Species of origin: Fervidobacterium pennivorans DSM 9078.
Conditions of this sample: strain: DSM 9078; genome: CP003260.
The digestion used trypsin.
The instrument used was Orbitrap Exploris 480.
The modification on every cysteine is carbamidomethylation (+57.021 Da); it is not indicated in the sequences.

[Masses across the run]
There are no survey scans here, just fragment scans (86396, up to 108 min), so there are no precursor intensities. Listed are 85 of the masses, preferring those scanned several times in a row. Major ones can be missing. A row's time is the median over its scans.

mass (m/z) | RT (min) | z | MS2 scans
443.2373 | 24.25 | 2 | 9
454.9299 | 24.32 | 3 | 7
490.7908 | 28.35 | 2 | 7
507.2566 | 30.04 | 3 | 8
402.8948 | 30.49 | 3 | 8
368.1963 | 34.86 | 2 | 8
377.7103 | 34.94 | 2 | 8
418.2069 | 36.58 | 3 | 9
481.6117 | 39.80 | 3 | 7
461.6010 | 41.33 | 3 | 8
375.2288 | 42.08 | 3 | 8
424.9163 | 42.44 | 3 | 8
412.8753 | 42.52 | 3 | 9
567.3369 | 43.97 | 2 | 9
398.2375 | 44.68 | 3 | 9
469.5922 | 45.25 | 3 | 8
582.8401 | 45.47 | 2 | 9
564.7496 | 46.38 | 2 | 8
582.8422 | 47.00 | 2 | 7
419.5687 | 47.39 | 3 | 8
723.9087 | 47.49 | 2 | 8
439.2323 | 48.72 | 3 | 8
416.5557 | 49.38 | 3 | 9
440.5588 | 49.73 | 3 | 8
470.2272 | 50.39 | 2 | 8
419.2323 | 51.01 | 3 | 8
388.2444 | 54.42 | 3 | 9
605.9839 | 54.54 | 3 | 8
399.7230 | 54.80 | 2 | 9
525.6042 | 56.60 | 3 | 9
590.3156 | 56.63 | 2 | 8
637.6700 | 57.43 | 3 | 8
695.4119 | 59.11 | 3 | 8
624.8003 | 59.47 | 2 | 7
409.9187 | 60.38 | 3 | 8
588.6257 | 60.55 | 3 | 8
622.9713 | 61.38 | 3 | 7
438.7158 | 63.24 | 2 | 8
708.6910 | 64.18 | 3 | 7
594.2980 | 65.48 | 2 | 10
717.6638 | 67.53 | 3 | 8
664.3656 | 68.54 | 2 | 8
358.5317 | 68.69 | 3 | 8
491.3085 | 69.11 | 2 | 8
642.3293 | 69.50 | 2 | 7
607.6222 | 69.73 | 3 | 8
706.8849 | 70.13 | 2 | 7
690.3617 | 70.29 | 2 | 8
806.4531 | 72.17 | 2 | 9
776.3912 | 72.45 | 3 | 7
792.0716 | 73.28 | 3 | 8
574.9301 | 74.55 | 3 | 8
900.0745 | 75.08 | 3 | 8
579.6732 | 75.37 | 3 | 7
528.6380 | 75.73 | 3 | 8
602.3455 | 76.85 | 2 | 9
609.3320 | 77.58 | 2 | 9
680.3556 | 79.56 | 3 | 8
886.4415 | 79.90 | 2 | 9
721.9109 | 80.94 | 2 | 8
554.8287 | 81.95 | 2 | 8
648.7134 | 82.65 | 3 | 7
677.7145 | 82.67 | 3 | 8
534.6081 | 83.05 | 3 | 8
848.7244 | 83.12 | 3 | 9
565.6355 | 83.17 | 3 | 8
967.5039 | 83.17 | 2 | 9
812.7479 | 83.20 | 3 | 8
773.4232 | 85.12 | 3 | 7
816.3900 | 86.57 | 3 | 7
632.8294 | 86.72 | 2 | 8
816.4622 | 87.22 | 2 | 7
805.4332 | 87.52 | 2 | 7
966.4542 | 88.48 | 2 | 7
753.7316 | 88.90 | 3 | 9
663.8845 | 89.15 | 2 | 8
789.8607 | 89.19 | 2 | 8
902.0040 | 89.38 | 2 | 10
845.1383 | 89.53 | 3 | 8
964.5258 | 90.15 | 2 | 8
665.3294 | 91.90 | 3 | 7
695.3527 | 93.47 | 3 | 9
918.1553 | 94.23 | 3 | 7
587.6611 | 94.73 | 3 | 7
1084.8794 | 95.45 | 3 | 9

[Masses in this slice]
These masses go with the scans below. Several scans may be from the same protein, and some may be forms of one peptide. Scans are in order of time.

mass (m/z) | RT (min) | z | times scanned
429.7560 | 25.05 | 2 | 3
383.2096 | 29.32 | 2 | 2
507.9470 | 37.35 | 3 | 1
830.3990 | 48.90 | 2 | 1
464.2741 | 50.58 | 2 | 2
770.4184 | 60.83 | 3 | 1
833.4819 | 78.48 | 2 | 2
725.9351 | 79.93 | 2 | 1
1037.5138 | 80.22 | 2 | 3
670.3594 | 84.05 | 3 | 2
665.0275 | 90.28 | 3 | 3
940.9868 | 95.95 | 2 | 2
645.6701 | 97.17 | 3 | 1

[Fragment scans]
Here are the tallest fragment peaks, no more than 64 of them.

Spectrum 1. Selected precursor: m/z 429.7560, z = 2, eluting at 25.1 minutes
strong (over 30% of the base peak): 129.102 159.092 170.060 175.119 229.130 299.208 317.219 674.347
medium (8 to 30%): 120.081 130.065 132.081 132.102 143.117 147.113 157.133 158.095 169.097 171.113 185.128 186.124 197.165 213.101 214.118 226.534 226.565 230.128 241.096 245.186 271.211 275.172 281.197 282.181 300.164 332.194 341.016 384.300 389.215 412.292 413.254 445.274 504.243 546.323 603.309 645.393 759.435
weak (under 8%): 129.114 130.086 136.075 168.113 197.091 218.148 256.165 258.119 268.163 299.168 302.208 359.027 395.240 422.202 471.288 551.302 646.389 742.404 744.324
Proposed peptide: VNVTIGQK
ID confidence: firm, 99%
Peak identities: 147.113: y1 | 275.172: y2 | 332.194: y3 | 445.274: y4 | 546.323: y5 | 645.393: y6 | 759.435: y7 | 214.118: b2 | 129.102: y1-H2O | 130.086: y1-NH3 | 742.404: y7-NH3 | 197.091: b2-NH3 | 186.124: a2
Likely also present: WAVDNGAK, 2+, precursor 430.72. Ions: 218.148: y2 | 389.215: y4 | 504.243: y5 | 603.309: y6 | 674.347: y7

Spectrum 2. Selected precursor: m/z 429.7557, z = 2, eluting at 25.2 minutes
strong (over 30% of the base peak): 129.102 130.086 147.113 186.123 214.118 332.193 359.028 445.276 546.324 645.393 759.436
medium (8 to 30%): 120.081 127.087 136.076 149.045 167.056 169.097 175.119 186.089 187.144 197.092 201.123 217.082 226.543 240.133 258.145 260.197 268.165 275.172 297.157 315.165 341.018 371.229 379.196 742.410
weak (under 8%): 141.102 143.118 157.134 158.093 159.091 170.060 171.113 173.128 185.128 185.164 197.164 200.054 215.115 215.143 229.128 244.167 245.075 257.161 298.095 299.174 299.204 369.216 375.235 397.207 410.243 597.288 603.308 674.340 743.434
Same precursor as scan 1 and at about the same time. The peaks in common include that scan's b2, y1, y2, y3, y4, y5, y6 and y7.
Proposed peptide: VNVTIGQK
ID confidence: firm, 99%
Peak identities: 147.113: y1 | 275.172: y2 | 332.193: y3 | 445.276: y4 | 546.324: y5 | 645.393: y6 | 759.436: y7 | 214.118: b2 | 129.102: y1-H2O | 130.086: y1-NH3 | 257.161: y2-H2O | 258.145: y2-NH3 | 315.165: y3-NH3 | 742.410: y7-NH3 | 197.092: b2-NH3 | 397.207: b4-NH3 | 186.123: a2 | 143.118: int(IG-CO) | 158.093: int(GQ-CO) | 171.113: int(IG) | 173.128: int(VT-CO) | 186.089: int(GQ) | 201.123: int(VT) | 299.174: int(IGQ) | 371.229: int(VTIG)

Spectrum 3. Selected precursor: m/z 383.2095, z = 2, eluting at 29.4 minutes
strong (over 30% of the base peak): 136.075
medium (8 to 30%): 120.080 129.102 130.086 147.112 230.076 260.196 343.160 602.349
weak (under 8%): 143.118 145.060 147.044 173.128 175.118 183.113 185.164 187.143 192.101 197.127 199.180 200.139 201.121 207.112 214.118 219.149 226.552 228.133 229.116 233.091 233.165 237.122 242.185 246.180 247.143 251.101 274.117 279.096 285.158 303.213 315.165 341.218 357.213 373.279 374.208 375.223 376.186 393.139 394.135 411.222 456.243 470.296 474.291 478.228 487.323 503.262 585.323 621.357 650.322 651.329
Proposed peptide: GAVDYLK
ID confidence: tentative, 40%
Peak identities: 147.112: y1 | 260.196: y2 | 228.133: b3 | 343.160: b4 | 129.102: y1-H2O | 130.086: y1-NH3 | 242.185: y2-H2O | 200.139: a3 | 315.165: a4 | 374.208: prec-H2O 2+ | 251.101: int(DY-CO) | 279.096: int(DY) | 136.075: imm(Y)

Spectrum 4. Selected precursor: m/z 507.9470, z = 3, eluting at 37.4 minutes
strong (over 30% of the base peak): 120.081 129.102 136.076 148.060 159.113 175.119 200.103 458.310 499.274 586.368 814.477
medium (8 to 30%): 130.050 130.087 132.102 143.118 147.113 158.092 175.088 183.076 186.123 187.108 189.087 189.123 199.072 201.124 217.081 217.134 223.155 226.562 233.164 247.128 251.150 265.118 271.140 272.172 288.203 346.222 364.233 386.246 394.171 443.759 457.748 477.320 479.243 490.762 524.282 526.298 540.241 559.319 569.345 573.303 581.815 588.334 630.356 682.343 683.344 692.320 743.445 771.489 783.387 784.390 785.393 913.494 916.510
Proposed peptide: HILIKNEEGQIVE
ID confidence: good, 85%
Peak identities: 148.060: y1 | 247.128: y2 | 251.150: b2 | 364.233: b3 | 477.320: b4 | 581.815: b10 2+ | 130.050: y1-H2O | 346.222: b3-H2O | 573.303: b10-NH3 2+ | 223.155: a2

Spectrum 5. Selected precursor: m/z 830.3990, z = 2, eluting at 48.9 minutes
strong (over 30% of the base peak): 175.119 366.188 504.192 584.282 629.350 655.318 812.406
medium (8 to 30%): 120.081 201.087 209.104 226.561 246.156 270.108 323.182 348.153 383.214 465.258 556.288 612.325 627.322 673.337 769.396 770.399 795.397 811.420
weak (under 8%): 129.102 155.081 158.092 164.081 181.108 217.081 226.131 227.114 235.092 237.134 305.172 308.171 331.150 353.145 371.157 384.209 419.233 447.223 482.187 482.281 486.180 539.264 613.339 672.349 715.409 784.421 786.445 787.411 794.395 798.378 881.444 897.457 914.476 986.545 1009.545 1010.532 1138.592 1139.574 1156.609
Proposed peptide: QMLNKAEVIEPGDTD
ID confidence: fair, 70%
Peak identities: 235.092: y2 | 504.192: y5 | 914.476: b8 | 1156.609: b10 | 627.322: b11 2+ | 217.081: y2-H2O | 486.180: y5-H2O | 798.378: b7-NH3 | 897.457: b8-NH3 | 1009.545: b9-H2O | 1010.532: b9-NH3 | 1138.592: b10-H2O | 1139.574: b10-NH3

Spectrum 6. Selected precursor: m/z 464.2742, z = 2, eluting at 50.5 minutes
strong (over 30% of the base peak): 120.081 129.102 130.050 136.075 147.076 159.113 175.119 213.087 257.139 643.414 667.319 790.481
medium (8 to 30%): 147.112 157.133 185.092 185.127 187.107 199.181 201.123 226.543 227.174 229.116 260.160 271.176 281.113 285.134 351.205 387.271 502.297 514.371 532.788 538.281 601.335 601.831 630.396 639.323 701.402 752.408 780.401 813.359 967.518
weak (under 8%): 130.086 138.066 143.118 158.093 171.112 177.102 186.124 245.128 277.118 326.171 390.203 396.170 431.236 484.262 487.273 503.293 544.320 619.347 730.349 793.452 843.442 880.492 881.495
Proposed peptide: HFELIIR
ID confidence: firm, 99%
Peak identities: 175.119: y1 | 514.371: y4 | 643.414: y5 | 790.481: y6 | 285.134: b2 | 158.093: y1-NH3 | 271.176: y2-NH3 | 396.170: b3-H2O | 257.139: a2 | 390.203: int(FEL) | 120.081: imm(F)

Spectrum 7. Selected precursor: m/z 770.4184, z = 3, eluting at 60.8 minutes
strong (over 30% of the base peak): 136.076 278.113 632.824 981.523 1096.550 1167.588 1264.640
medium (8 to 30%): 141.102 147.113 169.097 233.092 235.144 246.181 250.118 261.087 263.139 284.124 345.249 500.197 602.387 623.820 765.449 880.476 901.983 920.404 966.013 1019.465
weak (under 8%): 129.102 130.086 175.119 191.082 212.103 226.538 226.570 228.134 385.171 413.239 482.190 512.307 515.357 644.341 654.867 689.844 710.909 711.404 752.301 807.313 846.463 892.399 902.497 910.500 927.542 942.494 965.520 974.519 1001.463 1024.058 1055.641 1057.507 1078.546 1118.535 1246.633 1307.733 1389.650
Proposed peptide: VYVQQGVDIHDKHFELIIR
ID confidence: firm, 99%
Peak identities: 175.119: y1 | 927.542: y7 | 1055.641: y8 | 1307.733: y10 | 710.909: y11 2+ | 846.463: y14 2+ | 910.500: y15 2+ | 974.519: y16 2+ | 1024.058: y17 2+ | 263.139: b2 | 901.983: y15-NH3 2+ | 965.520: y16-H2O 2+ | 966.013: y16-NH3 2+ | 235.144: a2 | 136.076: imm(Y) | 711.404: y11 2+ 13C

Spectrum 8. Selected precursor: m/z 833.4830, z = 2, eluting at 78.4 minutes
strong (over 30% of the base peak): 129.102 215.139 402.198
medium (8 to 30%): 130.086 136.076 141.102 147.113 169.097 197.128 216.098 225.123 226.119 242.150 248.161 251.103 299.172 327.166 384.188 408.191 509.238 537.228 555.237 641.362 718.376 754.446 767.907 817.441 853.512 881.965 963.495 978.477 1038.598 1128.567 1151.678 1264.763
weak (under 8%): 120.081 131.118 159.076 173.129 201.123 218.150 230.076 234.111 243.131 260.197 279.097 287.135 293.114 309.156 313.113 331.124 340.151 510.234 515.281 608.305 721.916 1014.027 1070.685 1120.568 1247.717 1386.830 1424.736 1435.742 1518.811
Proposed peptide: GLKENVIVGQLIPAGTG
ID confidence: good, 90%
Peak identities: 234.111: y3 | 402.198: y5 | 515.281: y6 | 641.362: b6 | 754.446: b7 | 853.512: b8 | 1038.598: b10 | 1151.678: b11 | 1264.763: b12 | 159.076: y2-H2O | 216.098: y3-H2O | 287.135: y4-H2O | 384.188: y5-H2O | 226.119: int(PAG) | 299.172: int(GQL) | 327.166: int(PAGT)

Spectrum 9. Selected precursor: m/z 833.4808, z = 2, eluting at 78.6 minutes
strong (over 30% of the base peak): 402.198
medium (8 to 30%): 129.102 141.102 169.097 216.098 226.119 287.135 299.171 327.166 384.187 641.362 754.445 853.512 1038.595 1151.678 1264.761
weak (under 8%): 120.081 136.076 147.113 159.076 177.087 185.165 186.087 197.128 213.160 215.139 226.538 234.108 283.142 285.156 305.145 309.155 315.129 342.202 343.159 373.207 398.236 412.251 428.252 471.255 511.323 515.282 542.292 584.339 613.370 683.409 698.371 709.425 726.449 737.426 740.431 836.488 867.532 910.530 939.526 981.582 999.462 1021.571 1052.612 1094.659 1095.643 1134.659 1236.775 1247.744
Same precursor as scan 8 and at about the same time. The peaks in common include that scan's b7, b8, b10, b11, b12, y3, y5 and y6.
Proposed peptide: GLKENVIVGQLIPAGTG
ID confidence: firm, 99%
Peak identities: 177.087: y2 | 234.108: y3 | 305.145: y4 | 402.198: y5 | 515.282: y6 | 428.252: b4 | 542.292: b5 | 641.362: b6 | 754.445: b7 | 853.512: b8 | 910.530: b9 | 1038.595: b10 | 1151.678: b11 | 1264.761: b12 | 159.076: y2-H2O | 216.098: y3-H2O | 287.135: y4-H2O | 384.187: y5-H2O | 737.426: b7-NH3 | 836.488: b8-NH3 | 1021.571: b10-NH3 | 1134.659: b11-NH3 | 1247.744: b12-NH3 | 613.370: a6 | 726.449: a7 | 141.102: int(PA-CO) | 169.097: int(PA) | 185.165: int(VI-CO) | 186.087: int(GQ) | 213.160: int(VI) | 226.119: int(PAG) | 285.156: int(VGQ) | 299.171: int(GQL) | 327.166: int(PAGT) | 343.159: int(ENV) | 471.255: int(KENV)

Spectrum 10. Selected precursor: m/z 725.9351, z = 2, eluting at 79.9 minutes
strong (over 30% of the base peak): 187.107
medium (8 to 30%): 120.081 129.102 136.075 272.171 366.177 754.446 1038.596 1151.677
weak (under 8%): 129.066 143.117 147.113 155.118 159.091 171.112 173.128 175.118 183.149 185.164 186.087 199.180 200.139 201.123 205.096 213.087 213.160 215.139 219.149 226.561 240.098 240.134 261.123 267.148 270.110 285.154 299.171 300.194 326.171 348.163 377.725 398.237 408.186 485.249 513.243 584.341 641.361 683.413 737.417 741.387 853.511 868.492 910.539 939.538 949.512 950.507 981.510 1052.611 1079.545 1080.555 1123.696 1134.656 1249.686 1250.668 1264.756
Compared with scan 9, the neutral mass is about 215.09 Da lighter. Recurring here: scan 9's b6, b7, b8, b9, b10, b11 and b12. Moved by the same mass: scan 9's y5 to 187.107 (y2 here), y6 to 300.194 (y3 here).
Proposed peptide: GLKENVIVGQLIPA
ID confidence: firm, 99%
Peak identities: 187.107: y2 | 300.194: y3 | 171.112: b2 | 641.361: b6 | 754.446: b7 | 377.725: b7 2+ | 853.511: b8 | 910.539: b9 | 1038.596: b10 | 1151.677: b11 | 1264.756: b12 | 737.417: b7-NH3 | 1134.656: b11-NH3 | 143.117: a2 | 185.164: int(VI-CO) | 186.087: int(GQ) | 213.160: int(VI) | 285.154: int(VGQ) | 299.171: int(GQL) | 398.237: int(IVGQ)

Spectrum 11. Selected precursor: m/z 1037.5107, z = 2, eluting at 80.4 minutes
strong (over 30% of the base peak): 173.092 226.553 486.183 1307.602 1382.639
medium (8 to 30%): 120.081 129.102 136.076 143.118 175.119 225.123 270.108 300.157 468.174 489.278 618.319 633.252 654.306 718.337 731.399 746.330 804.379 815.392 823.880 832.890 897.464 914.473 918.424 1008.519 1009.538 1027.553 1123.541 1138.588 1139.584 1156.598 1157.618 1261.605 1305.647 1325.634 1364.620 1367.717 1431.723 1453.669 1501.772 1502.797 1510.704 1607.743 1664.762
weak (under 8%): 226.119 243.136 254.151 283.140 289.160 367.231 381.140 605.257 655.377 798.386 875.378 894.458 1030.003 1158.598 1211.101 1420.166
Proposed peptide: QMLNKAEVIEPGDTDFLPG
ID confidence: good, 85%
Peak identities: 173.092: y2 | 918.424: y9 | 815.392: b7 | 914.473: b8 | 1027.553: b9 | 1156.598: b10 | 746.330: y7-H2O | 798.386: b7-NH3 | 1009.538: b9-H2O | 1138.588: b10-H2O | 1139.584: b10-NH3 | 618.319: b11-H2O 2+ | 270.108: int(PGD) | 300.157: int(AEV) | 486.183: int(PGDTD) | 633.252: int(PGDTDF) | 120.081: imm(F)

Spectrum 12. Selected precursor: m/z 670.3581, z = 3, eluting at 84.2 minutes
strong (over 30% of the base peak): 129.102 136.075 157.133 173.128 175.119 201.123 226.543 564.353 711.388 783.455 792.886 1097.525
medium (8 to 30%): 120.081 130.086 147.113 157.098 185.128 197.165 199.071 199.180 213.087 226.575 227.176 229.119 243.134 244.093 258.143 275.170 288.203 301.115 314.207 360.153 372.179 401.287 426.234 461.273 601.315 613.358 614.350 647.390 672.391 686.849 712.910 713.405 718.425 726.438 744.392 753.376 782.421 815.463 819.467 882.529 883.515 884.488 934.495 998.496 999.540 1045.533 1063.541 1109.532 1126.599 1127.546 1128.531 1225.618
Proposed peptide: KILEELGVEDTAM[Oxidation]YLLR
ID confidence: firm, 99%
Peak identities: 175.119: y1 | 288.203: y2 | 401.287: y3 | 564.353: y4 | 711.388: y5 | 782.421: y6 | 998.496: y8 | 1127.546: y9 | 613.358: b5 | 726.438: b6 | 783.455: b7 | 882.529: b8 | 1126.599: b10 | 647.390: y5-CH4SO | 718.425: y6-CH4SO | 819.467: y7-CH4SO | 934.495: y8-CH4SO | 1063.541: y9-CH4SO | 1109.532: y9-H2O | 372.179: int(LEE) | 136.075: imm(Y)

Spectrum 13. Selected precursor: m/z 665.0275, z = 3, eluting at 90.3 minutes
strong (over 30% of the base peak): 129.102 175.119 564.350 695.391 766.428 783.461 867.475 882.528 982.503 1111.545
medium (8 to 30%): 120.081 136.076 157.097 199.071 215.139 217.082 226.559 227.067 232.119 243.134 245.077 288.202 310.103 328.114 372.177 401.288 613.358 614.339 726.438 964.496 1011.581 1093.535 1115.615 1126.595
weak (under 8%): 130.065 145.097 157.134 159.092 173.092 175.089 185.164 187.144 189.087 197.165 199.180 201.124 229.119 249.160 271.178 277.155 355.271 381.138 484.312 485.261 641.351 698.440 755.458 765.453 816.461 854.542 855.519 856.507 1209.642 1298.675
Compared with scan 12, the neutral mass is about 15.99 Da lighter. The peaks in common include scan 12's b6, b7, b8, b10, y1, y2, y3 and y4. Shifted by that mass: that scan's y5 to 695.391, y6 to 766.428, y8 to 982.503, y9 to 1111.545.
Proposed peptide: KILEELGVEDTAMYLLR
ID confidence: firm, 99%
Peak identities: 175.119: y1 | 288.202: y2 | 401.288: y3 | 564.350: y4 | 695.391: y5 | 766.428: y6 | 867.475: y7 | 982.503: y8 | 1111.545: y9 | 355.271: b3 | 484.312: b4 | 613.358: b5 | 726.438: b6 | 783.461: b7 | 882.528: b8 | 1011.581: b9 | 1126.595: b10 | 1298.675: b12 | 271.178: y2-NH3 | 964.496: y8-H2O | 1093.535: y9-H2O | 765.453: b7-H2O | 1209.642: b11-H2O | 698.440: a6 | 129.102: int(GV-CO) | 145.097: int(TA-CO) | 157.097: int(GV) | 173.092: int(TA) | 189.087: int(DT-CO) | 199.071: int(DT-H2O) | 201.124: int(VE-CO) | 215.139: int(LE-CO) | 217.082: int(DT) | 227.067: int(ED-H2O) | 229.119: int(VE) | 243.134: int(LE) | 245.077: int(ED) | 249.160: int(YL-CO) | 277.155: int(YL) | 372.177: int(LEE) | 485.261: int(ILEE) | 136.076: imm(Y)

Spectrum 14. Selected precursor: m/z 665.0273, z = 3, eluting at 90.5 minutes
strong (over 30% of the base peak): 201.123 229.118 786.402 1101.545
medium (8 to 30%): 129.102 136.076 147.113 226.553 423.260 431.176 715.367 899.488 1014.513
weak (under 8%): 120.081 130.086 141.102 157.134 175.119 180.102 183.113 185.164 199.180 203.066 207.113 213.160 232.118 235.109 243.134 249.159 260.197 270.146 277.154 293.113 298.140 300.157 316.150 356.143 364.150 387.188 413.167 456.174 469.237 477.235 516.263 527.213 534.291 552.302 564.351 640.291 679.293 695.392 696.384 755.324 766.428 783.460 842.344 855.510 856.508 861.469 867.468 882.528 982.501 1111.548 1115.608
Same precursor as scan 13 and at about the same time. Shared peaks include that scan's b8, y1, y4, y5, y6, y7, y8 and y9.
Proposed peptide: KILEELGVEDTAMYLLR
ID confidence: good, 90%
Peak identities: 175.119: y1 | 564.351: y4 | 695.392: y5 | 766.428: y6 | 867.468: y7 | 982.501: y8 | 1111.548: y9 | 783.460: b7 | 882.528: b8 | 715.367: b13 2+ | 136.076: imm(Y)
Likely also present: DLSDIAYEYIK, 2+, precursor 665.33. Ions: 147.113: y1 | 229.118: b2 | 260.197: y2 | 316.150: b3 | 423.260: y3 | 431.176: b4 | 552.302: y4 | 786.402: y6 | 899.488: y7 | 1014.513: y8 | 1101.545: y9

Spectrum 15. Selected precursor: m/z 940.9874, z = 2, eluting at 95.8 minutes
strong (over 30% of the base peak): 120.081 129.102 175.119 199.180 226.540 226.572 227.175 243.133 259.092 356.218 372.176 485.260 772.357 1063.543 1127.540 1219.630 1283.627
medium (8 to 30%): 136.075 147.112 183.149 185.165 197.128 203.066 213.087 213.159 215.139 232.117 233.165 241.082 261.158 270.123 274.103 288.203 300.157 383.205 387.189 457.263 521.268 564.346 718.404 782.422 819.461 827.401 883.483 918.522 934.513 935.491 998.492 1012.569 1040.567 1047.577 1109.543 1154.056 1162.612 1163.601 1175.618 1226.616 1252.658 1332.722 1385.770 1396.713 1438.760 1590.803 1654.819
Relative to scan 12, the neutral mass is about 128.09 Da lighter. The peaks in common include that scan's y1, y2, y4, y6 and y9. Moved by the same mass: scan 12's b5 to 485.260 (b4 here).
Proposed peptide: ILEELGVEDTAM[Oxidation]YLLR
ID confidence: firm, 99%
Peak identities: 175.119: y1 | 288.203: y2 | 564.346: y4 | 782.422: y6 | 1127.540: y9 | 1226.616: y10 | 1283.627: y11 | 1396.713: y12 | 227.175: b2 | 356.218: b3 | 485.260: b4 | 883.483: b8 | 1063.543: y9-CH4SO | 1162.612: y10-CH4SO | 1219.630: y11-CH4SO | 1332.722: y12-CH4SO | 1590.803: y14-CH4SO | 199.180: a2 | 457.263: a4 | 300.157: int(ELG) | 372.176: int(LEE) | 136.075: imm(Y)

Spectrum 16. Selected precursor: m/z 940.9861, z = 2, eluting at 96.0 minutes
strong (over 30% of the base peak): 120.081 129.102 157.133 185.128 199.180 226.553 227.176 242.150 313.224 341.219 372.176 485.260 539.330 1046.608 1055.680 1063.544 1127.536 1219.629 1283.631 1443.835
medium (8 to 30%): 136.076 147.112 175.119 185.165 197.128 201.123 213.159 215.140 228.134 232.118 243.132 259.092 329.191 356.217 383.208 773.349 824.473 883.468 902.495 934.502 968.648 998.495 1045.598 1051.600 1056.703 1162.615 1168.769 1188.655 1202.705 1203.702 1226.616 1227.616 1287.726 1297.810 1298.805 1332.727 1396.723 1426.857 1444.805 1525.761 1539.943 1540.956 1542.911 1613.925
The same precursor as scan 15 and at about the same time. Recurring here: scan 15's b3, b4, b8, y1, y9, y10, y11 and y12.
Proposed peptide: ILEELGVEDTAM[Oxidation]YLLR
ID confidence: firm, 99%
Peak identities: 175.119: y1 | 1127.536: y9 | 1226.616: y10 | 1283.631: y11 | 1396.723: y12 | 1525.761: y13 | 227.176: b2 | 356.217: b3 | 485.260: b4 | 883.468: b8 | 998.495: b9 | 934.502: y8-CH4SO | 1063.544: y9-CH4SO | 1162.615: y10-CH4SO | 1219.629: y11-CH4SO | 199.180: a2 | 372.176: int(LEE) | 136.076: imm(Y) | 1227.616: y10 13C

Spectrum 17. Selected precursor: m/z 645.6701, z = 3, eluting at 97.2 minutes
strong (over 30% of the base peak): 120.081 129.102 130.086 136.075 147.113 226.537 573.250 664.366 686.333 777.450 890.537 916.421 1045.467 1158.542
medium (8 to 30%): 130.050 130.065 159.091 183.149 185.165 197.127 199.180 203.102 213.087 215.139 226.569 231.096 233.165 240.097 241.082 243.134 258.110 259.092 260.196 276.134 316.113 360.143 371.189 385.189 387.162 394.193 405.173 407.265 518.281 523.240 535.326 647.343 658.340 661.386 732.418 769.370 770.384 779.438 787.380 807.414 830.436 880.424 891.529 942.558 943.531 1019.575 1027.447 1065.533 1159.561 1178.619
Proposed peptide: KEGEEITEELLEQFIK
ID confidence: firm, 99%
Peak identities: 147.113: y1 | 260.196: y2 | 407.265: y3 | 535.326: y4 | 664.366: y5 | 777.450: y6 | 890.537: y7 | 1019.575: y8 | 573.250: b5 | 686.333: b6 | 787.380: b7 | 394.193: b7 2+ | 916.421: b8 | 1045.467: b9 | 523.240: b9 2+ | 1158.542: b10 | 129.102: y1-H2O | 130.086: y1-NH3 | 647.343: y5-NH3 | 830.436: y14-H2O 2+ | 769.370: b7-H2O | 385.189: b7-H2O 2+ | 1027.447: b9-H2O | 658.340: a6 | 197.127: int(IT-H2O) | 203.102: int(TE-CO) | 213.087: int(TE-H2O) | 215.139: int(IT) | 231.096: int(TE) | 240.097: int(EQ-H2O) | 241.082: int(EE-H2O) | 243.134: int(EI) | 258.110: int(EQ) | 259.092: int(EE) | 276.134: int(QF) | 316.113: int(EGE) | 371.189: int(LEQ) | 120.081: imm(F)

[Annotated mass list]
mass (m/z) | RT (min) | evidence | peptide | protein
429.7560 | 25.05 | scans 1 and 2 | VNVTIGQK | rpoC
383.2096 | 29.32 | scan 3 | GAVDYLK (only a guess) | rpoC, if the peptide is right
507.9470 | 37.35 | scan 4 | HILIKNEEGQIVE | rpoC
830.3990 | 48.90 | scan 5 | QMLNKAEVIEPGDTD (uncertain) | rpoC, if the peptide is right
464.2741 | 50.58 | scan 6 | HFELIIR | rpoC
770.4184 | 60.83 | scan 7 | VYVQQGVDIHDKHFELIIR | rpoC
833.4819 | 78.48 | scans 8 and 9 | GLKENVIVGQLIPAGTG | rpoC
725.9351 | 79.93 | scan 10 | GLKENVIVGQLIPA | rpoC
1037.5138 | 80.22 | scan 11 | QMLNKAEVIEPGDTDFLPG | rpoC
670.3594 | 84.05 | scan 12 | KILEELGVEDTAM[Oxidation]YLLR | rpoC
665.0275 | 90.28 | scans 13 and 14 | KILEELGVEDTAMYLLR | rpoC
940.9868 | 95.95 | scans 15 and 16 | ILEELGVEDTAM[Oxidation]YLLR | rpoC
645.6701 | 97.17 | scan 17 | KEGEEITEELLEQFIK | rpoC

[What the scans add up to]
- Scans 1, 2, 4, 6, 7, 8, 9, 10, 11, 12, 13, 14, 15, 16 and 17: 10 peptides of DNA-directed RNA polymerase subunit beta' (rpoC, H9UF08). These scans cover residues 1390-1397, 1413-1429, 1434-1471, 1508-1520, 1523-1538 and 1610-1626 of its 1650 residues. Scans 3 and 5 may belong here too.